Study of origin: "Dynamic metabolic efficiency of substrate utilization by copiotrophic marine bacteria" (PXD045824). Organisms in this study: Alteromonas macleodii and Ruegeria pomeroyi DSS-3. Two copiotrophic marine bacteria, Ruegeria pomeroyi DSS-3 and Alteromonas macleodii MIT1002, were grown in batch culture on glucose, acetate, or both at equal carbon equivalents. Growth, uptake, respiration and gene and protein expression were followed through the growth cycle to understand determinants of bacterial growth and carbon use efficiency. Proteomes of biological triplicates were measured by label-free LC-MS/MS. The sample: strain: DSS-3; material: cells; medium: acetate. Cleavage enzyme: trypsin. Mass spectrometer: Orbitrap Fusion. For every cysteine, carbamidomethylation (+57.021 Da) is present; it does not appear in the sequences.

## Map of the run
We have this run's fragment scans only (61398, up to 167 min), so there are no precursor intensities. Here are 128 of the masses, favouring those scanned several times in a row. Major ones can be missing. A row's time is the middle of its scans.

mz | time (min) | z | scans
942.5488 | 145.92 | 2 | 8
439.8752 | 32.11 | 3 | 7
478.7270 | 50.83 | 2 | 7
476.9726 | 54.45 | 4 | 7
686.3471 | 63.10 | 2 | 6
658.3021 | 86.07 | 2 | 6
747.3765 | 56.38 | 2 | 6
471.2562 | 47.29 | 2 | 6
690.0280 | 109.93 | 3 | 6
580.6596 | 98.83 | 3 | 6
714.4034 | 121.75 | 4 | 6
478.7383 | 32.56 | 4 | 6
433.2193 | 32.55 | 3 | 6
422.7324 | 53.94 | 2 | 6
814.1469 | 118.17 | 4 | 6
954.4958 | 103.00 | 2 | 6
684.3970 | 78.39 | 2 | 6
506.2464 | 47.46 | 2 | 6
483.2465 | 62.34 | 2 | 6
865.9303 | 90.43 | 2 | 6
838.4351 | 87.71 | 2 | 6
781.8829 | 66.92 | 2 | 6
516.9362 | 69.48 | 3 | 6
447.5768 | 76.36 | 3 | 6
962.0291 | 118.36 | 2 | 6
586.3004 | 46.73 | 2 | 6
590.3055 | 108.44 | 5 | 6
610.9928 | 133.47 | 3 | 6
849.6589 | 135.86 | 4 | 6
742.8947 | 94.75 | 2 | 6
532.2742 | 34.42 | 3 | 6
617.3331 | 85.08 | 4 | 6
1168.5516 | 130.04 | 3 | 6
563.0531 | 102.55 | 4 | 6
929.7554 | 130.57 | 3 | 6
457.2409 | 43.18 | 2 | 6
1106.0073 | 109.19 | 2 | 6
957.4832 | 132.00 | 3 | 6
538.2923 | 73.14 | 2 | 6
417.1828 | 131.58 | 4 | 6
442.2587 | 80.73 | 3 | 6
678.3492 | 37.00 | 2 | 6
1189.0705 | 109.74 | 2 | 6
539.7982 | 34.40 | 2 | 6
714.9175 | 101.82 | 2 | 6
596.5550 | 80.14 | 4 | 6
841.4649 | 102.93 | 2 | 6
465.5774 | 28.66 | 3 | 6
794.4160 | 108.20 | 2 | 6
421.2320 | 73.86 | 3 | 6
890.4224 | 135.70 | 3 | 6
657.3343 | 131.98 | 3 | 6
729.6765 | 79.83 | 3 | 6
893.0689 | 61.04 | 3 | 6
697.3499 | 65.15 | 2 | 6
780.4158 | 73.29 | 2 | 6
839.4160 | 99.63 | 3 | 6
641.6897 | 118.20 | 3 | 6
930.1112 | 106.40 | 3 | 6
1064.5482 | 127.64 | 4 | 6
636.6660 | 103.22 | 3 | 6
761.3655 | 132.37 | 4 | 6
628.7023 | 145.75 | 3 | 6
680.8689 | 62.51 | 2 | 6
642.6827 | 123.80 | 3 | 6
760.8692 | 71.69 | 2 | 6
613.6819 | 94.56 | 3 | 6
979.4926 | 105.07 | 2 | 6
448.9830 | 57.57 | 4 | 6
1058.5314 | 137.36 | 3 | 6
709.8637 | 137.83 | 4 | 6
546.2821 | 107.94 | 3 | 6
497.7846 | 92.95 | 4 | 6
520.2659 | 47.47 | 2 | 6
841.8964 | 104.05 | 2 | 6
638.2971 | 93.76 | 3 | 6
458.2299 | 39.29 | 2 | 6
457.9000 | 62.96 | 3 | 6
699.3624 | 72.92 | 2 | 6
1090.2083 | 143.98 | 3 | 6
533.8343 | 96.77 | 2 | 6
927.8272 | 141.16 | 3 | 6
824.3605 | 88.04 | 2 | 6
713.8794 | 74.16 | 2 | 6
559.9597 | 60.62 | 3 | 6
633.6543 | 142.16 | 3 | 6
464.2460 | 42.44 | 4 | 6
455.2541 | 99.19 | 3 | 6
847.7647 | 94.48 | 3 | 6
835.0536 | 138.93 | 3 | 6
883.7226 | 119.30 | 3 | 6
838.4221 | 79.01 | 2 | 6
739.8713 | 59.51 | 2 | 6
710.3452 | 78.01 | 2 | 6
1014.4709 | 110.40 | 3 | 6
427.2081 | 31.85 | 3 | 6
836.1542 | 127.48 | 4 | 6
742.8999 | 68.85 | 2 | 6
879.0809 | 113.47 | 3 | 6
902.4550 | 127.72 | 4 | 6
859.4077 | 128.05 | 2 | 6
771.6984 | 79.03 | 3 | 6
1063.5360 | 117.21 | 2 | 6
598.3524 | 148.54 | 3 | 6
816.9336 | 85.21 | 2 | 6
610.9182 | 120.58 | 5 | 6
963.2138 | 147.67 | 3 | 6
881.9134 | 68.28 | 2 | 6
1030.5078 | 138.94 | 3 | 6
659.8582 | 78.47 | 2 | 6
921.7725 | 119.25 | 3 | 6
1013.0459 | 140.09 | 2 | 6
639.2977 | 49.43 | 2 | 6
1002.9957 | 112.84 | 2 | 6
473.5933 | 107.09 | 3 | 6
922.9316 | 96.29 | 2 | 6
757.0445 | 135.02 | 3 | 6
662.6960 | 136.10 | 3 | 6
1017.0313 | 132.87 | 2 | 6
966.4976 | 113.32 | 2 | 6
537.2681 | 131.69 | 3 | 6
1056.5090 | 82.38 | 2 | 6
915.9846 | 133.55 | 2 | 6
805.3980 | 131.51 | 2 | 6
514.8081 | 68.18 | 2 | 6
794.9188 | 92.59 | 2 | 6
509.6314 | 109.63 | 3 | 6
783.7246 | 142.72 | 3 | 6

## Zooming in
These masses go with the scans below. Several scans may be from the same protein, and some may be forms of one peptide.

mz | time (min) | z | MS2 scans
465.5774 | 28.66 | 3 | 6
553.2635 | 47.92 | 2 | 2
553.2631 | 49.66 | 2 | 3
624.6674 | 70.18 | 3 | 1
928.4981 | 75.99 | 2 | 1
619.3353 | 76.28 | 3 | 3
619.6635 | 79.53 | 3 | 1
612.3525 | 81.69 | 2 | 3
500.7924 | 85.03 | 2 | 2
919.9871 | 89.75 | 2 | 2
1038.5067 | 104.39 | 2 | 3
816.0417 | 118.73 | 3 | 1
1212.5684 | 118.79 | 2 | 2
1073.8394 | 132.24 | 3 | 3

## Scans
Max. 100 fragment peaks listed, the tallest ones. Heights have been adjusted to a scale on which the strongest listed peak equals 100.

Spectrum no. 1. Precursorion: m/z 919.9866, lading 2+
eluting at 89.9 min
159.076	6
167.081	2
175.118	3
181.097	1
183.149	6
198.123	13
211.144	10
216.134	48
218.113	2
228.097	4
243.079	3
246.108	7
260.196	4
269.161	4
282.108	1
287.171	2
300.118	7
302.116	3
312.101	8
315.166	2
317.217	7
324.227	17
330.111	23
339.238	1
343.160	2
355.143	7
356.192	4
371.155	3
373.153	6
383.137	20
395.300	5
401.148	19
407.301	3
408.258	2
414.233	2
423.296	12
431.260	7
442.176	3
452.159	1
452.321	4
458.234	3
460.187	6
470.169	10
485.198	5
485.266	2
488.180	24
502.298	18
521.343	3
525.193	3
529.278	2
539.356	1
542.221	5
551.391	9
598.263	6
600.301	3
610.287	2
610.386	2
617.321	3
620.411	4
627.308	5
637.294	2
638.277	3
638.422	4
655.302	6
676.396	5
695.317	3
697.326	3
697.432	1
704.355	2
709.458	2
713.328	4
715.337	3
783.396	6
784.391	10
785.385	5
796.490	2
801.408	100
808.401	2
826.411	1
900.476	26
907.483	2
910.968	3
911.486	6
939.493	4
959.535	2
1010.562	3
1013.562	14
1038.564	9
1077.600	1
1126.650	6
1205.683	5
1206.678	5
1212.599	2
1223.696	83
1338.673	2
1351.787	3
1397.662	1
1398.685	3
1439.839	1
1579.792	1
Proposed peptide: [Gln->pyro-Glu]-QMSASKPLLVPSDANGLK
Confidence in the match: 99%
Protein: TRAP transporter solute receptor, DctP family (SPO2628, Q5LQ68)
Matched peaks: 801.408 y8 | 1223.696 y12 | 216.134 int. SK | 900.476 y9 | 488.180 b5 | 330.111 b3 | 383.137 b4-H2O | 401.148 b4 | 502.298 y5 | 324.227 int. PLL | 1013.562 y10 | 198.123 int. SK-H2O | 423.296 int. PLLV | 470.169 b5-H2O | 211.144 int. PL | 1038.564 b10 | 312.101 b3-H2O | 317.217 y3 | 431.260 y4 | 246.108 int. SAS | 300.118 int. PSD | 783.396 y8-H2O | 183.149 int. PL-CO | 598.263 b6-H2O | 159.076 int. SA | 1126.650 y11 | 373.153 a4 | 460.187 a5 | 1206.678 y12-NH3 | 542.221 int. PSDANG | 676.396 y13^2 | 485.198 int. PSDAN | 1205.683 y12-H2O | 228.097 int. SAS-H2O | 452.321 int. KPLL | 356.192 int. ANGL | 713.328 b7 | 260.196 y2 | 269.161 int. ASK-H2O | 939.493 b9 | 371.155 int. PSDA | 600.301 y6-NH3 | 617.321 y6 | 1351.787 y13 | 1010.562 a10 | 243.079 b2 | 695.317 b7-H2O | 302.116 a3 | 414.233 y4-NH3 | 808.401 b8-H2O | 704.355 y7 | 287.171 int. ASK | 485.266 y5-NH3 | 282.108 int. PSD-H2O | 339.238 int. KPL | 826.411 b8

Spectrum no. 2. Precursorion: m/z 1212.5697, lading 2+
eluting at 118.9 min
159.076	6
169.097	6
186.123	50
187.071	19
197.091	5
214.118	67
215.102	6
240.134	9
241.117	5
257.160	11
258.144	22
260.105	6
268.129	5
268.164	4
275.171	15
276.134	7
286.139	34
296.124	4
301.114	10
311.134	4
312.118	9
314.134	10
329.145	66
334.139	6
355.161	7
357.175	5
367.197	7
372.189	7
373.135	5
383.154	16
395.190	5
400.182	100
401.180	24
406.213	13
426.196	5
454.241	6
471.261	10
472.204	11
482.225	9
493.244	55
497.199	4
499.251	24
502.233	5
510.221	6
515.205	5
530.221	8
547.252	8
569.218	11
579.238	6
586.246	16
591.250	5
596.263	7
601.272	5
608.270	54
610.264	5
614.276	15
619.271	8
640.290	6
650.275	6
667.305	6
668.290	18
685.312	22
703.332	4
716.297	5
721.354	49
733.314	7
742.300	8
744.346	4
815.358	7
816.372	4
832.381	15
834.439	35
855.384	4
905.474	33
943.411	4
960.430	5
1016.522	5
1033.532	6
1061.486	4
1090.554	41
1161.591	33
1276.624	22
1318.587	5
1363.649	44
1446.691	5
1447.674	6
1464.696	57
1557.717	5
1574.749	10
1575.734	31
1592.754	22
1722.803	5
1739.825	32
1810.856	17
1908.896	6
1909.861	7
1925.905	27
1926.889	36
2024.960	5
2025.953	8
Proposed peptide: NVDAVDAFQTSDAGQALLDSMQK
Confidence in the match: 99%
Protein: TRAP transporter solute receptor, DctP family (SPO2628, Q5LQ68)
Matched peaks: 400.182 b4 | 214.118 b2 | 329.145 b3 | 1464.696 y14 | 493.244 y4 | 608.270 y5 | 186.123 a2 | 721.354 y6 | 1363.649 y13 | 1090.554 y10 | 834.439 y7 | 286.139 int. VDA | 905.474 y8 | 1161.591 y11 | 1739.825 y16 | 1575.734 y15-NH3 | 499.251 b5 | 1276.624 y12 | 1592.754 y15 | 685.312 b7 | 258.144 y2-NH3 | 187.071 int. DA | 668.290 b7-NH3 | 1810.856 y17 | 383.154 b4-NH3 | 614.276 b6 | 275.171 y2 | 832.381 b8 | 406.213 y3 | 257.160 y2-H2O | 1574.749 y15-H2O | 312.118 b3-NH3 | 482.225 b5-NH3 | 2025.953 y19 iso1 | 372.189 a4 | 276.134 int. FQ | 596.263 b6-H2O | 815.358 b8-NH3 | 215.102 int. VD | 334.139 int. DAF | 1033.532 y9 | 1447.674 y14-NH3 | 260.105 int. MQ | 159.076 int. DA-CO | 667.305 b7-H2O | 2024.960 y19 | 1722.803 y16-NH3 | 197.091 b2-NH3 | 1446.691 y14-H2O | 357.175 int. AVDA | 311.134 b3-H2O | 943.411 b9-NH3 | 1061.486 b10

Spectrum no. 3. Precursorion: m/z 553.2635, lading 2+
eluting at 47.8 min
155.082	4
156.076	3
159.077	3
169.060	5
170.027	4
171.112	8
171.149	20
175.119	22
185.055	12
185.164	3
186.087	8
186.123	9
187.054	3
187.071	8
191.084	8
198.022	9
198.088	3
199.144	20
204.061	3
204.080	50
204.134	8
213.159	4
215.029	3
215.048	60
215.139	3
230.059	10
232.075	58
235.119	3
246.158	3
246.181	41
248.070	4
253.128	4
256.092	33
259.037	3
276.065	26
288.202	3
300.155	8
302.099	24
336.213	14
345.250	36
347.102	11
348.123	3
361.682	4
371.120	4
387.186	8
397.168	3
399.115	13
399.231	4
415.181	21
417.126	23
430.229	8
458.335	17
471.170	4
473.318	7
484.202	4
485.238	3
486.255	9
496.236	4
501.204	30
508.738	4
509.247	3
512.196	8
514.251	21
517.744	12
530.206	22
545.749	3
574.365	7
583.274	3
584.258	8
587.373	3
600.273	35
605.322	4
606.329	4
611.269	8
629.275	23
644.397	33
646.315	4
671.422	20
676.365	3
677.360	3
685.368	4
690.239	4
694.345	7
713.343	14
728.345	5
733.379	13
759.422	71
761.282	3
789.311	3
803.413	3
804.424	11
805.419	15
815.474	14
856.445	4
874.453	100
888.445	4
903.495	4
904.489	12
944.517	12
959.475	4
Proposed peptide: ACDDGEIVVK
Confidence in the match: 99%
Protein: TRAP transporter solute receptor, DctP family (SPO2628, Q5LQ68)
Matched peaks: 874.453 y8 | 759.422 y7 | 232.075 b2 | 204.080 a2 | 246.181 y2 | 345.250 y3 | 644.397 y6 | 302.099 int. DGE | 417.126 int. DDGE | 415.181 int. DGEI | 458.335 y4 | 517.744 y9^2 | 347.102 b3 | 300.155 int. GEI | 508.738 y9-H2O^2 | 856.445 y8-H2O | 761.282 b7 | 587.373 y5

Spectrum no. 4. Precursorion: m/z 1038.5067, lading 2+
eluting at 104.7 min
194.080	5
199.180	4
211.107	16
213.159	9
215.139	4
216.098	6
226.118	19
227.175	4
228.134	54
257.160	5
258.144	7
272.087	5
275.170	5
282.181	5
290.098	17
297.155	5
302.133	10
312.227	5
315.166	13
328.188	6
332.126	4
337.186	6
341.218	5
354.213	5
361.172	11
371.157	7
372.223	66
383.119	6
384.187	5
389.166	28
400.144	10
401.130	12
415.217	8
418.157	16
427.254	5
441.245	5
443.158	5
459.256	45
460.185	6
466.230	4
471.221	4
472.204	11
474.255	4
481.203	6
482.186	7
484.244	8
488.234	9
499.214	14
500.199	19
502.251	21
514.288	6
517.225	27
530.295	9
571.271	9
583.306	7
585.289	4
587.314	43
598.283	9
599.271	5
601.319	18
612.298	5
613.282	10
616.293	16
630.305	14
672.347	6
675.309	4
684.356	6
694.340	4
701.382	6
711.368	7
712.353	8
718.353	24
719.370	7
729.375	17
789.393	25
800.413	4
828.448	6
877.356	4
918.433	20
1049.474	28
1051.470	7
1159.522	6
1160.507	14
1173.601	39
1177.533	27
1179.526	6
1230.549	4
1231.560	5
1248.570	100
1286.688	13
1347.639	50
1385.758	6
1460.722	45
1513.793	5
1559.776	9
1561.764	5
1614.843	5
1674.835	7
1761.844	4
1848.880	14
Proposed peptide: VQSSDVLVAQMEAMGASPQK
Confidence in the match: 99%
Protein: TRAP transporter solute receptor, DctP family (SPO2628, Q5LQ68)
Matched peaks: 1248.570 y12 | 372.223 y3 | 228.134 b2 | 1347.639 y13 | 459.256 y4 | 1460.722 y14 | 587.314 y6 | 389.166 int. SSDV | 1049.474 y10 | 517.225 b5 | 1177.533 y11 | 789.393 y8 | 718.353 y7 | 918.433 y9 | 500.199 b5-NH3 | 226.118 int. PQ | 290.098 int. SSD | 729.375 b7 | 418.157 int. QSSD | 616.293 b6 | 211.107 b2-NH3 | 499.214 b5-H2O | 1848.880 y18 | 1160.507 y11-NH3 | 315.166 b3 | 302.133 int. SDV | 1559.776 y15 | 598.283 b6-H2O | 530.295 y5 | 213.159 int. VL | 415.217 int. SDVL | 712.353 b7-NH3 | 258.144 y2-NH3 | 711.368 b7-H2O | 701.382 a7 | 328.188 int. DVL | 460.185 int. AQME | 216.098 int. QS | 1159.522 y11-H2O | 828.448 b8 | 354.213 y3-H2O | 275.170 y2 | 599.271 b6-NH3 | 441.245 y4-H2O | 272.087 int. SSD-H2O | 384.187 b4-H2O | 1231.560 y12-H2O iso1 | 297.155 b3-H2O | 257.160 y2-H2O | 427.254 int. DVLV | 312.227 int. VLV | 1761.844 y17 | 1230.549 y12-H2O | 332.126 int. MEA

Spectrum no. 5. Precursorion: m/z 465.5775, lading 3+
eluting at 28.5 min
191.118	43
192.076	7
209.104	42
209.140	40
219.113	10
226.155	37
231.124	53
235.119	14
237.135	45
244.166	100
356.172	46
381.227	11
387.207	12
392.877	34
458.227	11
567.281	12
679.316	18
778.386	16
Proposed peptide: FAHVTNTDKHPK
Confidence in the match: 90%
Protein: TRAP transporter solute receptor, DctP family (SPO2628, Q5LQ68)
Matched peaks: 244.166 y2 | 356.172 b3 | 237.135 int. HV | 191.118 y3^2 | 209.104 int. AH | 209.140 int. HV-CO | 226.155 y2-H2O | 392.877 y10^3 | 235.119 int. HP | 567.281 b10-H2O^2 | 381.227 y3 | 219.113 b2

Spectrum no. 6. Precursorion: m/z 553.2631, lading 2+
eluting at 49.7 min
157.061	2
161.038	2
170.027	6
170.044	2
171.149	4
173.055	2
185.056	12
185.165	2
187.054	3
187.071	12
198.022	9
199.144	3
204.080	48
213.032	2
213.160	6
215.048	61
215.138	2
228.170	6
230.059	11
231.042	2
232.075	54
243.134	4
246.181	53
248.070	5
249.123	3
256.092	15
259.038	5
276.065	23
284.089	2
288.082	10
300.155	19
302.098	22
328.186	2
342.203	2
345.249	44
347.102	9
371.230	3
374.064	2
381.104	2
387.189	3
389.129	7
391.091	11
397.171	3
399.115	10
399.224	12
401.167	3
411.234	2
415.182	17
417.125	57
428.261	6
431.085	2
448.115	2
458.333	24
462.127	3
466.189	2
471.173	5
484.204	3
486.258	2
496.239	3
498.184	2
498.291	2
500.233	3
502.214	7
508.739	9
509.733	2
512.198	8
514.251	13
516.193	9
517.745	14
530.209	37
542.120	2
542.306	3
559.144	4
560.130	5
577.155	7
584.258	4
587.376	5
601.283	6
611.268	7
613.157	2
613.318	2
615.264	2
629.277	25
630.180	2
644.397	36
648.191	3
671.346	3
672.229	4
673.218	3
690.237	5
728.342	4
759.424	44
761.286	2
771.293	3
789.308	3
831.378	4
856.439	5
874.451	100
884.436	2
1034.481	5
The same precursor as scan 3, but 2 min later. The peaks in common include that scan's y2, y3, y4, y5, y6, y7, y8 and y9^2.
Proposed peptide: ACDDGEIVVK
Confidence in the match: 99%
Protein: TRAP transporter solute receptor, DctP family (SPO2628, Q5LQ68)
Matched peaks: 874.451 y8 | 417.125 int. DDGE | 232.075 b2 | 246.181 y2 | 204.080 a2 | 759.424 y7 | 345.249 y3 | 644.397 y6 | 458.333 y4 | 276.065 int. CD | 302.098 int. DGE | 300.155 int. GEI | 415.182 int. DGEI | 517.745 y9^2 | 187.071 int. GE | 399.224 int. GEIV | 391.091 int. CDD | 288.082 int. DDG | 347.102 b3 | 508.739 y9-H2O^2 | 228.170 y2-H2O | 213.160 int. IV | 856.439 y8-H2O | 587.376 y5 | 248.070 int. CD-CO | 1034.481 y9 | 171.149 int. VV-CO | 243.134 int. EI | 648.191 b6 | 199.144 int. VV | 462.127 b4 | 185.165 int. IV-CO | 173.055 int. DG | 630.180 b6-H2O | 284.089 int. DGE-H2O | 342.203 int. EIV | 448.115 int. CDDG | 215.138 int. EI-CO

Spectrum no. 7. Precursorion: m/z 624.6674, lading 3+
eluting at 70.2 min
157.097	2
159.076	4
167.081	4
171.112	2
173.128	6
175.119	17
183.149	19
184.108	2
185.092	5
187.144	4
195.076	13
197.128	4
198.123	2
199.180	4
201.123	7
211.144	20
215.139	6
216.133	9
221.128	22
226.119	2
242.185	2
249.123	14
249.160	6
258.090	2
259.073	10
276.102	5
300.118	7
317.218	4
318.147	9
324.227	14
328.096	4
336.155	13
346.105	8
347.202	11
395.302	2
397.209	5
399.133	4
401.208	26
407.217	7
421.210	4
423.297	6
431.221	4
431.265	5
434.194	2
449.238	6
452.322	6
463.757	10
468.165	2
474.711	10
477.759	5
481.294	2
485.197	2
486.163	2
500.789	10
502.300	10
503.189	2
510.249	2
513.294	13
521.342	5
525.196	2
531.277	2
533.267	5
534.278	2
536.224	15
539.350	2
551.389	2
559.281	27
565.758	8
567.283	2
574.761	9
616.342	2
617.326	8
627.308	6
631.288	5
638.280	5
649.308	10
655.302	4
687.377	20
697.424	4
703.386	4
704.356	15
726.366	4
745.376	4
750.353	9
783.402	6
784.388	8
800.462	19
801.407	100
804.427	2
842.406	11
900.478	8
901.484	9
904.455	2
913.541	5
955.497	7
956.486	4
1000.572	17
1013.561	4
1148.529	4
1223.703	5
Against scan 1, the neutral mass is about 33.02 Da heavier. Shared peaks include scan 1's y4, y5, y6, y7, y8, y9, y10 and y12. Shifted by that mass: that scan's b2 to 276.102.
Proposed peptide: QM[Oxidation]SASKPLLVPSDANGLK
Confidence in the match: 99%
Protein: TRAP transporter solute receptor, DctP family (SPO2628, Q5LQ68)
Matched peaks: 801.407 y8 | 401.208 y8^2 | 704.356 y7 | 324.227 int. PLL | 842.406 b8-NH3 | 502.300 y5 | 259.073 b2-NH3 | 216.133 y4^2 | 901.484 y9 iso1 | 900.478 y9 | 617.326 y6 | 784.388 y8-NH3 | 346.105 b3-NH3 | 300.118 int. PSD | 955.497 b9-NH3 | 423.297 int. PLLV | 783.402 y8-H2O | 452.322 int. KPLL | 276.102 b2 | 477.759 b9-H2O^2 | 1223.703 y12 | 631.288 b6-H2O | 431.265 y4 | 317.218 y3 | 1013.561 y10 | 421.210 b8-H2O^2 | 503.189 b5-H2O | 242.185 y2-H2O | 485.197 int. PSDAN | 258.090 b2-H2O
Apparently also in the isolation window: TFSIIKPDATR, 2+, precursor 624.85. Ions: 175.119 y1 | 249.123 b2 | 336.155 b3 | 347.202 y3 | 449.238 b4 | 559.281 y5 | 687.377 y6 | 800.462 y7 | 913.541 y8 | 1000.572 y9

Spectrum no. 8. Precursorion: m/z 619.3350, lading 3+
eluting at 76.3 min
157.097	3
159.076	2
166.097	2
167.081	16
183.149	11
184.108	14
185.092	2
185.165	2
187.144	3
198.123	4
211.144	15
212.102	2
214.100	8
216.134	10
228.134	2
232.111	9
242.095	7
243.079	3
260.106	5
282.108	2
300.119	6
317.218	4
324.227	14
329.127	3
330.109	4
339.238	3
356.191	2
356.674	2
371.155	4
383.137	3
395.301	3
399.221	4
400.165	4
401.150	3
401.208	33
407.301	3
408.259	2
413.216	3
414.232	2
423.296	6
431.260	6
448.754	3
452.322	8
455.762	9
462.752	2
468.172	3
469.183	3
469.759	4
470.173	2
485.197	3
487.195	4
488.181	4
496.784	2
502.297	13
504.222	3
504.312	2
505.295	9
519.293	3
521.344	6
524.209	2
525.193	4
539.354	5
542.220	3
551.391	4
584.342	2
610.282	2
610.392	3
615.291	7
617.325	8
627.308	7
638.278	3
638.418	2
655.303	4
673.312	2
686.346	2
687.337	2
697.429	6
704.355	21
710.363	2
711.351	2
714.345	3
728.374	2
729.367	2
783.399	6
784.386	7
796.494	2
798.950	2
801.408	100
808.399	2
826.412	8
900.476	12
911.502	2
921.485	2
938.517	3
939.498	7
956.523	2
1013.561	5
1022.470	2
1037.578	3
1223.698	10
Compared with scan 7, the neutral mass is about 16.00 Da lighter. Shared peaks include that scan's y5, y6, y7, y8, y8^2, y9, y10 and y12. Moved by the same mass: that scan's b2 to 260.106.
Proposed peptide: QMSASKPLLVPSDANGLK
Confidence in the match: 99%
Protein: TRAP transporter solute receptor, DctP family (SPO2628, Q5LQ68)
Matched peaks: 801.408 y8 | 401.208 y8^2 | 704.355 y7 | 167.081 int. PS-H2O | 211.144 int. PL | 324.227 int. PLL | 502.297 y5 | 900.476 y9 | 183.149 int. PL-CO | 216.134 y4^2 | 1223.698 y12 | 232.111 a2 | 617.325 y6 | 452.322 int. KPLL | 826.412 b8-NH3 | 784.386 y8-NH3 | 615.291 b6-H2O | 242.095 b2-H2O | 939.498 b9-NH3 | 431.260 y4 | 783.399 y8-H2O | 423.296 int. PLLV | 300.119 int. PSD | 1013.561 y10 | 260.106 b2 | 317.218 y3 | 400.165 b4-H2O | 469.759 b9-H2O^2 | 487.195 b5-H2O | 488.181 b5-NH3 | 330.109 b3-NH3 | 371.155 int. PSDA | 485.197 int. PSDAN | 329.127 b3-H2O | 542.220 int. PSDANG | 157.097 int. PS-CO | 519.293 b10-H2O^2 | 1037.578 b10-H2O | 413.216 b8-H2O^2 | 938.517 b9-H2O | 339.238 int. KPL | 401.150 b4-NH3 | 243.079 b2-NH3 | 185.092 int. PS | 956.523 b9 | 356.191 int. ANGL | 414.232 y4-NH3 | 686.346 y7-H2O | 798.950 y16^2 | 159.076 int. SA | 282.108 int. PSD-H2O | 356.674 b7-H2O^2

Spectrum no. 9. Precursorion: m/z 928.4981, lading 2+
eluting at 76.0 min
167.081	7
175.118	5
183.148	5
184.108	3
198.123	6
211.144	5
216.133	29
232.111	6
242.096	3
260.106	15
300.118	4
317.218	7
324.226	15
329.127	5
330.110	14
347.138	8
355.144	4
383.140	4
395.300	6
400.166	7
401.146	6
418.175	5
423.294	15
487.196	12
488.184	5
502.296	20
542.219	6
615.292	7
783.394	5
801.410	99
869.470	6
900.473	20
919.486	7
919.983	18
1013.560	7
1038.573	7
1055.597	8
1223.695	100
The same neutral mass as scan 8, at another charge and at about the same time. Recurring here: that scan's b2, y3, y5, y8, y9, y10 and y12.
Proposed peptide: QMSASKPLLVPSDANGLK
Confidence in the match: 99%
Protein: TRAP transporter solute receptor, DctP family (SPO2628, Q5LQ68)
Matched peaks: 1223.695 y12 | 801.410 y8 | 216.133 int. SK | 502.296 y5 | 900.473 y9 | 919.983 parent-NH3^2 | 423.294 int. PLLV | 324.226 int. PLL | 260.106 b2 | 330.110 b3-NH3 | 487.196 b5-H2O | 1055.597 b10 | 347.138 b3 | 615.292 b6-H2O | 1013.560 y10 | 400.166 b4-H2O | 317.218 y3 | 919.486 parent-H2O^2 | 1038.573 b10-NH3 | 198.123 int. SK-H2O | 542.219 int. PSDANG | 401.146 b4-NH3 | 232.111 a2 | 211.144 int. PL | 783.394 y8-H2O | 488.184 b5-NH3 | 329.127 b3-H2O | 183.148 int. PL-CO | 418.175 b4 | 300.118 int. PSD | 242.096 b2-H2O

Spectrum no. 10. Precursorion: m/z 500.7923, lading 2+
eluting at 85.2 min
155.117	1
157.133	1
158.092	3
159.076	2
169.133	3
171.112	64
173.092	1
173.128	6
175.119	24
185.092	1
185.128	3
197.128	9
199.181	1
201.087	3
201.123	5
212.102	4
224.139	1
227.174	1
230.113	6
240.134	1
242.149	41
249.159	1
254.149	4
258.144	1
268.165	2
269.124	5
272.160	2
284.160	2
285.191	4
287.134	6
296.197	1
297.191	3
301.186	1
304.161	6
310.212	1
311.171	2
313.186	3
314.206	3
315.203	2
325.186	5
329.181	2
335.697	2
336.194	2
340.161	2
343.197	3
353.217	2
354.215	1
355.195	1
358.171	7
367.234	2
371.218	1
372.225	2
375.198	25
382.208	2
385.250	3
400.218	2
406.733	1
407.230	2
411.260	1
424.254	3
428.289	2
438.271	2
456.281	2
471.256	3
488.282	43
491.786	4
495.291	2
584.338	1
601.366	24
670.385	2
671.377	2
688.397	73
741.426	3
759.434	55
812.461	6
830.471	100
Proposed peptide: GIAASLLAER
Confidence in the match: 99%
Protein: TRAP transporter solute receptor, DctP family (SPO2628, Q5LQ68)
Matched peaks: 830.471 y8 | 688.397 y6 | 171.112 b2 | 759.434 y7 | 488.282 y4 | 242.149 b3 | 375.198 y3 | 175.119 y1 | 601.366 y5 | 358.171 y3-NH3 | 230.113 int. AAS | 812.461 y8-H2O | 287.134 y2-NH3 | 304.161 y2 | 173.128 int. SL-CO | 201.123 int. SL | 491.786 parent-H2O^2 | 254.149 int. ASL-H2O | 212.102 int. AAS-H2O | 285.191 a4 | 471.256 y4-NH3 | 343.197 int. IAAS | 313.186 b4 | 158.092 y1-NH3 | 185.128 int. IA | 741.426 y7-H2O | 314.206 int. SLL | 201.087 int. AE | 670.385 y6-H2O | 400.218 b5 | 272.160 int. ASL | 407.230 y8-NH3^2 | 159.076 int. AS | 372.225 a5 | 335.697 y6-H2O^2 | 495.291 b6-H2O | 671.377 y6-NH3 | 382.208 b5-H2O | 157.133 int. IA-CO | 173.092 int. AE-CO | 224.139 b3-H2O | 296.197 int. SLL-H2O | 301.186 y5^2 | 371.218 y7-H2O^2 | 406.733 y8-H2O^2 | 227.174 int. LL | 584.338 y5-NH3 | 199.181 int. LL-CO

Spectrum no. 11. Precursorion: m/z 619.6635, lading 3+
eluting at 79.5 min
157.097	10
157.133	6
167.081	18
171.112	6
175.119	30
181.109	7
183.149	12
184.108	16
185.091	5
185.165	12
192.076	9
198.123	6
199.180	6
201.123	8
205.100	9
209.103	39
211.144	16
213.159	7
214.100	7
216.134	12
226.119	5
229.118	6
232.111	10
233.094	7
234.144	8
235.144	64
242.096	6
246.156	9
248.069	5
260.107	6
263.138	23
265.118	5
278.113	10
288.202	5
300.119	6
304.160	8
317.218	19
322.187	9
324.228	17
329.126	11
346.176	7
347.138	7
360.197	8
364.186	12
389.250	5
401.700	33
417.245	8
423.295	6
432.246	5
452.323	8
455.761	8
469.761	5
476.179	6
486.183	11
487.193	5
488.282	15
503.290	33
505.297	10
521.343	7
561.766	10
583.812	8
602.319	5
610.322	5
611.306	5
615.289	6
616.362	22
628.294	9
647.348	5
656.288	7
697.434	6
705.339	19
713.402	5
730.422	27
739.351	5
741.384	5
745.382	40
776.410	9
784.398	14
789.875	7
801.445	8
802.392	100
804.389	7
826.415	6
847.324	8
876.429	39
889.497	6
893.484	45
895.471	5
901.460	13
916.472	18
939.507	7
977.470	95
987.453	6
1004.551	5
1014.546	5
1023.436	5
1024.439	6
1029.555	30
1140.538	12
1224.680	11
Compared with scan 8, this peptide measures about 0.99 Da heavier. Shared peaks include scan 8's b2 and y3. Moved by the same mass, divided by the ion's charge: scan 8's y4 to 432.246, y7 to 705.339, y8 to 802.392, y8^2 to 401.700, y9 to 901.460.
Proposed peptide: QMSASKPLLVPSDAN[Deamidated]GLK
Confidence in the match: 99%
Protein: TRAP transporter solute receptor, DctP family (SPO2628, Q5LQ68)
Matched peaks: 802.392 y8 | 401.700 y8^2 | 705.339 y7 | 317.218 y3 | 324.228 int. PLL | 901.460 y9 | 329.126 b3-H2O | 1224.680 y12 | 486.183 int. PSDAN[Deamidated] | 232.111 a2 | 452.323 int. KPLL | 347.138 b3 | 826.415 b8-NH3 | 242.096 b2-H2O | 615.289 b6-H2O | 260.107 b2 | 300.119 int. PSD | 423.295 int. PLLV | 1014.546 y10 | 469.761 b9-H2O^2 | 432.246 y4 | 487.193 b5-H2O

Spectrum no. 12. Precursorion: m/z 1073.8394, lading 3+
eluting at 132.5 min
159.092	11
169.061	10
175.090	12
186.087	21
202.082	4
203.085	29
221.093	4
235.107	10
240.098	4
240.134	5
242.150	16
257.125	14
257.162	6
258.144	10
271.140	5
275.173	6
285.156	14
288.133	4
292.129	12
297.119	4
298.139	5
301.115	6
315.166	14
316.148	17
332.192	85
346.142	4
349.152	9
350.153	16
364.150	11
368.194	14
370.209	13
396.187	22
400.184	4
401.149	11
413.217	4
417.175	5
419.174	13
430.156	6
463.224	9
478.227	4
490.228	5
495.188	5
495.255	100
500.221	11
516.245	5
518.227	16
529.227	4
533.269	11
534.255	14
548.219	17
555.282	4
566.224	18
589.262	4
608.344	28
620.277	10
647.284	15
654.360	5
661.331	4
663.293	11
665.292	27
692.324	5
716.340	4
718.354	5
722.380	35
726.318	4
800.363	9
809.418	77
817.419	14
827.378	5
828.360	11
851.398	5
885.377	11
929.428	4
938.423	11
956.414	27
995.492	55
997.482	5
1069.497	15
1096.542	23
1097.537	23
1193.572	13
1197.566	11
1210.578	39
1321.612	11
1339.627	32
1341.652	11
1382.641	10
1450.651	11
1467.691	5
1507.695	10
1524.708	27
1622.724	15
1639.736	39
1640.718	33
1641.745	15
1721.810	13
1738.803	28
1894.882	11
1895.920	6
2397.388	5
Proposed peptide: MAFSEVYGALQQGVVDGQENTWSNIYGQK
Confidence in the match: 99%
Protein: TRAP transporter solute receptor, DctP family (SPO2628, Q5LQ68)
Matched peaks: 495.255 y4 | 332.192 y3 | 809.418 y7 | 995.492 y8 | 1210.578 y10 | 1639.736 y14 | 722.380 y6 | 1339.627 y11 | 203.085 b2 | 1738.803 y15 | 608.344 y5 | 665.292 b6 | 1524.708 y13 | 956.414 b9 | 1097.537 y9 iso1 | 1096.542 y9 | 186.087 int. QG | 566.224 b5 | 316.148 int. SEV | 548.219 b5-H2O | 350.153 b3 | 242.150 int. LQ | 1622.724 y14-NH3 | 1069.497 b10 | 647.284 b6-H2O | 257.125 int. QQ | 285.156 int. QGV | 315.166 y3-NH3 | 1193.572 y10-NH3 | 1721.810 y15-NH3 | 370.209 int. LQQ | 419.174 b4-H2O | 292.129 int. YGA | 175.090 a2 | 364.150 int. FSE | 885.377 b8 | 938.423 b9-H2O | 1450.651 y12-NH3 | 159.092 immonium W | 1197.566 b11 | 1894.882 y17 | 1321.612 y11-H2O | 828.360 b7 | 258.144 y2-NH3 | 1382.641 b13 | 1507.695 y13-NH3 | 235.107 int. FS | 800.363 a7 | 349.152 int. YGQ | 301.115 int. DGQ | 257.162 y2-H2O | 275.173 y2 | 430.156 int. DGQE | 298.139 int. SEV-H2O | 1467.691 y12 | 478.227 y4-NH3 | 221.093 int. YG | 413.217 int. QQGV | 400.184 int. VDGQ | 288.133 int. TW | 346.142 int. FSE-H2O | 202.082 int. SN

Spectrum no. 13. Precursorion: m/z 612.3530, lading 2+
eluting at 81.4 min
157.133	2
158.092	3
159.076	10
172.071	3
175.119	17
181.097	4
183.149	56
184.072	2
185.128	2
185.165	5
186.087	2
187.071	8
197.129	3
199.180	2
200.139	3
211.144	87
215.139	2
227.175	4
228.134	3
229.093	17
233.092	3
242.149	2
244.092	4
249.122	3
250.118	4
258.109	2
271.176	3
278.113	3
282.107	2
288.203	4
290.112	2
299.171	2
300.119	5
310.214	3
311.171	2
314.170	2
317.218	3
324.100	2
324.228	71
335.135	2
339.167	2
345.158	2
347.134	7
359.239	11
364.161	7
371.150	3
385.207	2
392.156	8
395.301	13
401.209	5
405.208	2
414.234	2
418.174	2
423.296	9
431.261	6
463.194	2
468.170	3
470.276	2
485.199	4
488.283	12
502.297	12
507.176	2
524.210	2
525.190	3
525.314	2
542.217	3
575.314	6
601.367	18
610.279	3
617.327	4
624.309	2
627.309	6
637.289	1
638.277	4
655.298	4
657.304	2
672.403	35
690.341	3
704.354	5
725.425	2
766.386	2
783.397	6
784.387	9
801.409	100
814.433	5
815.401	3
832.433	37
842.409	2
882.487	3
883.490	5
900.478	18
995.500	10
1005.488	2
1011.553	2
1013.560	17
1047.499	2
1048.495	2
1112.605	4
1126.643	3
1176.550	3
Against scan 9, the neutral mass is about 632.29 Da lighter. The peaks in common include scan 9's y3, y5, y8, y9 and y10. Shifted by that mass: that scan's b10 to 423.296 (b4 here).
Proposed peptide: PLLVPSDANGLK
Confidence in the match: 99%
Protein: TRAP transporter solute receptor, DctP family (SPO2628, Q5LQ68)
Matched peaks: 801.409 y8 | 211.144 b2 | 324.228 b3 | 183.149 a2 | 900.478 y9 | 1013.560 y10 | 395.301 a4 | 502.297 y5 | 159.076 int. DA-CO | 423.296 b4 | 784.387 y8-NH3 | 187.071 int. DA | 431.261 y4 | 783.397 y8-H2O | 401.209 y8^2 | 300.119 int. PSD | 704.354 y7 | 485.199 int. PSDAN | 617.327 y6 | 227.175 int. LL | 317.218 y3 | 1126.643 y11 | 197.129 int. VP | 542.217 int. PSDANG | 310.214 int. LVP | 158.092 int. AN-CO | 172.071 int. NG | 199.180 int. LL-CO | 186.087 int. AN | 414.234 y4-NH3 | 282.107 int. PSD-H2O

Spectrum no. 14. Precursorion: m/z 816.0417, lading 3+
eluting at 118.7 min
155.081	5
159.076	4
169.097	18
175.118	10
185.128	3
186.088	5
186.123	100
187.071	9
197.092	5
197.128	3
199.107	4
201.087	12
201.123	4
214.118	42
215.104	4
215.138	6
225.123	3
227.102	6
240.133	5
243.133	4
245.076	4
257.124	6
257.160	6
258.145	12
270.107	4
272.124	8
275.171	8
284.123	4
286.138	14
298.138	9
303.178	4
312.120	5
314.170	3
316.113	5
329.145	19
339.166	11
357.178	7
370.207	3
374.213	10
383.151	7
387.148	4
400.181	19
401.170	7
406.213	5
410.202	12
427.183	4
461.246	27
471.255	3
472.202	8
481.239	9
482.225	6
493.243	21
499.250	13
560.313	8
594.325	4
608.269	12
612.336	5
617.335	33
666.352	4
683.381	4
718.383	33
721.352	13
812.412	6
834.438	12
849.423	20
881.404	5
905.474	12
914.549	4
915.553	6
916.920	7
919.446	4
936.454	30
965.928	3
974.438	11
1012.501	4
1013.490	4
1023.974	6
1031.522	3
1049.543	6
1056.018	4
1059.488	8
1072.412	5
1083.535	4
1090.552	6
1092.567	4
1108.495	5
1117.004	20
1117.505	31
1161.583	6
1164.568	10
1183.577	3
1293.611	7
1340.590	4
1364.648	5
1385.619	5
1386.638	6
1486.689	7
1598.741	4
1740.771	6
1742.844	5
Relative to scan 2, this peptide measures about 21.98 Da heavier. Shared peaks include scan 2's y3, y4, y5, y6, y7, y8, y10 and y11. Shifted by that mass: scan 2's y13 to 1385.619, y14 to 1486.689.
Proposed peptide: NVDAVDAFQTSDAGQALLDSMQK plus a sodium ion in place of a proton (+21.982 Da), site not determined
Confidence in the match: 90%
Protein: TRAP transporter solute receptor, DctP family (SPO2628, Q5LQ68)
Matched peaks: 186.123 a2 | 214.118 b2 | 1117.505 y21^2 iso1 | 493.243 y4 | 1117.004 y21^2 | 400.181 b4 | 329.145 b3 | 286.138 int. VDA | 499.250 b5 | 721.352 y6 | 258.145 y2-NH3 | 608.269 y5 | 905.474 y8 | 834.438 y7 | 974.438 y18^2 | 481.239 b5-H2O | 187.071 int. DA | 275.171 y2 | 1059.488 y20^2 | 1486.689 y14 | 383.151 b4-NH3 | 916.920 y17^2 | 357.178 int. AVDA | 257.160 y2-H2O | 1023.974 y19^2 | 1090.552 y10 | 257.124 int. AGQ | 482.225 b5-NH3 | 1161.583 y11 | 186.088 int. GQ | 1108.495 y21-NH3^2 | 406.213 y3 | 1385.619 y13 | 312.120 b3-NH3 | 881.404 y16^2 | 197.092 b2-NH3 | 215.104 int. VD | 159.076 int. DA-CO | 370.207 int. GQAL | 471.255 a5 | 965.928 y18-NH3^2 | 185.128 int. AL

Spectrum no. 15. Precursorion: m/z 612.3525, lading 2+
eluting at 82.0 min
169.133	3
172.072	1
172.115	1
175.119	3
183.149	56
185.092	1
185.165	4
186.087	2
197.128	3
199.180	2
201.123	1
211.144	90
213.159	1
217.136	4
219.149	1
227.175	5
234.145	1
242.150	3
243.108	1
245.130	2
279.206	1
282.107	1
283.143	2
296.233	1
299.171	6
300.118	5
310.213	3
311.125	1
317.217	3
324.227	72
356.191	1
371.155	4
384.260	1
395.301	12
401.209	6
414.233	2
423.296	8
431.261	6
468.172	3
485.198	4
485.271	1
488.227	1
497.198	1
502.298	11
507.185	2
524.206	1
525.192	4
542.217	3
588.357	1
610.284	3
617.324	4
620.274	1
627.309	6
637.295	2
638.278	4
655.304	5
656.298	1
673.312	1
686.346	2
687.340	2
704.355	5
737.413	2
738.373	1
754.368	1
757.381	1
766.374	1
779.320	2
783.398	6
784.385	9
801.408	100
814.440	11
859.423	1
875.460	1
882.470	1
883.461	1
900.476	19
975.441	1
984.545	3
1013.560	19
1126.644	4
The same precursor as scan 13. Shared peaks include that scan's y5, y6, y7, y8, y8^2, y9, y10 and y11.
Proposed peptide: PLLVPSDANGLK
Confidence in the match: 99%
Protein: TRAP transporter solute receptor, DctP family (SPO2628, Q5LQ68)
Matched peaks: 801.408 y8 | 211.144 b2 | 324.227 b3 | 183.149 a2 | 900.476 y9 | 1013.560 y10 | 395.301 a4 | 502.298 y5 | 784.385 y8-NH3 | 423.296 b4 | 431.261 y4 | 401.209 y8^2 | 783.398 y8-H2O | 300.118 int. PSD | 704.355 y7 | 227.175 int. LL | 371.155 int. PSDA | 185.165 int. LV-CO | 617.324 y6 | 1126.644 y11 | 485.198 int. PSDAN | 317.217 y3 | 310.213 int. LVP | 542.217 int. PSDANG | 197.128 int. VP | 169.133 int. VP-CO | 686.346 y7-H2O | 186.087 int. AN | 414.233 y4-NH3 | 199.180 int. LL-CO | 485.271 y5-NH3 | 185.092 int. PS | 282.107 int. PSD-H2O | 243.108 int. ANG | 356.191 int. ANGL | 172.072 int. NG | 213.159 int. LV | 296.233 a3 | 882.470 y9-H2O

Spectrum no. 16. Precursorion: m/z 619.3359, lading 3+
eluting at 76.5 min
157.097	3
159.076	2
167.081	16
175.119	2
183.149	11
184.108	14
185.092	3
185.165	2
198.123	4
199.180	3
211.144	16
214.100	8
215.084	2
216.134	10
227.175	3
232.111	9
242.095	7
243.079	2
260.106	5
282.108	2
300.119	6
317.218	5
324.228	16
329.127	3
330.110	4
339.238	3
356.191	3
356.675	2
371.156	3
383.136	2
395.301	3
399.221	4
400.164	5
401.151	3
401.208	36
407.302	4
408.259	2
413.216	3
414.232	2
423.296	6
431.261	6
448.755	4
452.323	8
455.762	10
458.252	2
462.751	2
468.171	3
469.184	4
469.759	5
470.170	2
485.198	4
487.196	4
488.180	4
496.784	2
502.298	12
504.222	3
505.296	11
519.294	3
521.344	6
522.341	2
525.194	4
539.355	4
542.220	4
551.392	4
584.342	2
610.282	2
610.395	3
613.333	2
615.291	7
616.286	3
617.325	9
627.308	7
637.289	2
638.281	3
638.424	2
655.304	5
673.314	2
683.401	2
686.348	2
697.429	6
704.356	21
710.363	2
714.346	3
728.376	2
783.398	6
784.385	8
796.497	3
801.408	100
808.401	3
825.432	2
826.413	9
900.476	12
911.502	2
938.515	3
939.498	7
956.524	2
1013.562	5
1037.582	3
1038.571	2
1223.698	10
The same precursor as scan 8 and at about the same time. Recurring here: that scan's y5, y6, y7, y8, y8^2, y9, y10 and y12.
Proposed peptide: QMSASKPLLVPSDANGLK
Confidence in the match: 99%
Protein: TRAP transporter solute receptor, DctP family (SPO2628, Q5LQ68)
Matched peaks: 801.408 y8 | 401.208 y8^2 | 704.356 y7 | 167.081 int. PS-H2O | 211.144 int. PL | 324.228 int. PLL | 502.298 y5 | 900.476 y9 | 183.149 int. PL-CO | 216.134 y4^2 | 1223.698 y12 | 617.325 y6 | 232.111 a2 | 826.413 b8-NH3 | 452.323 int. KPLL | 784.385 y8-NH3 | 615.291 b6-H2O | 242.095 b2-H2O | 939.498 b9-NH3 | 783.398 y8-H2O | 423.296 int. PLLV | 300.119 int. PSD | 431.261 y4 | 1013.562 y10 | 260.106 b2 | 469.759 b9-H2O^2 | 400.164 b4-H2O | 317.218 y3 | 330.110 b3-NH3 | 488.180 b5-NH3 | 485.198 int. PSDAN | 542.220 int. PSDANG | 487.196 b5-H2O | 199.180 int. LL-CO | 413.216 b8-H2O^2 | 371.156 int. PSDA | 157.097 int. PS-CO | 519.294 b10-H2O^2 | 329.127 b3-H2O | 1037.582 b10-H2O | 339.238 int. KPL | 227.175 int. LL | 185.092 int. PS | 401.151 b4-NH3 | 938.515 b9-H2O | 356.191 int. ANGL | 243.079 b2-NH3 | 686.348 y7-H2O | 956.524 b9 | 414.232 y4-NH3 | 825.432 b8-H2O | 1038.571 b10-NH3 | 613.333 parent-H2O^3 | 159.076 int. SA | 356.675 b7-H2O^2 | 282.108 int. PSD-H2O

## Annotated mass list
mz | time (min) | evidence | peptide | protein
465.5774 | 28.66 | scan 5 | FAHVTNTDKHPK | TRAP transporter solute receptor, DctP family (Q5LQ68)
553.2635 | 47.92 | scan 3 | ACDDGEIVVK | TRAP transporter solute receptor, DctP family (Q5LQ68)
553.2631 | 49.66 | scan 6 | ACDDGEIVVK | TRAP transporter solute receptor, DctP family (Q5LQ68)
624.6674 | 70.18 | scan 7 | QM[Oxidation]SASKPLLVPSDANGLK | TRAP transporter solute receptor, DctP family (Q5LQ68)
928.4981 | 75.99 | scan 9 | QMSASKPLLVPSDANGLK | TRAP transporter solute receptor, DctP family (Q5LQ68)
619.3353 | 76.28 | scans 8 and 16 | QMSASKPLLVPSDANGLK | TRAP transporter solute receptor, DctP family (Q5LQ68)
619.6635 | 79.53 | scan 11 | QMSASKPLLVPSDAN[Deamidated]GLK | TRAP transporter solute receptor, DctP family (Q5LQ68)
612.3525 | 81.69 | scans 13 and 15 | PLLVPSDANGLK | TRAP transporter solute receptor, DctP family (Q5LQ68)
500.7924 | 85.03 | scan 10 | GIAASLLAER | TRAP transporter solute receptor, DctP family (Q5LQ68)
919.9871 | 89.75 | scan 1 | [Gln->pyro-Glu]-QMSASKPLLVPSDANGLK | TRAP transporter solute receptor, DctP family (Q5LQ68)
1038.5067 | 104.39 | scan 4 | VQSSDVLVAQMEAMGASPQK | TRAP transporter solute receptor, DctP family (Q5LQ68)
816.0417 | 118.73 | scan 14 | NVDAVDAFQTSDAGQALLDSMQK + a sodium ion in place of a proton (+21.982 Da) (site open) | TRAP transporter solute receptor, DctP family (Q5LQ68)
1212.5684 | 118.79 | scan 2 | NVDAVDAFQTSDAGQALLDSMQK | TRAP transporter solute receptor, DctP family (Q5LQ68)
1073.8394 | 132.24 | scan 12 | MAFSEVYGALQQGVVDGQENTWSNIYGQK | TRAP transporter solute receptor, DctP family (Q5LQ68)

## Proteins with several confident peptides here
- Scans 1, 2, 3, 4, 5, 6, 7, 8, 9, 10, 11, 12, 13, 14, 15 and 16: 8 peptides of TRAP transporter solute receptor, DctP family (SPO2628, Q5LQ68). These scans cover residues 23-54, 116-138, 153-170 and 173-221 of its 333 residues.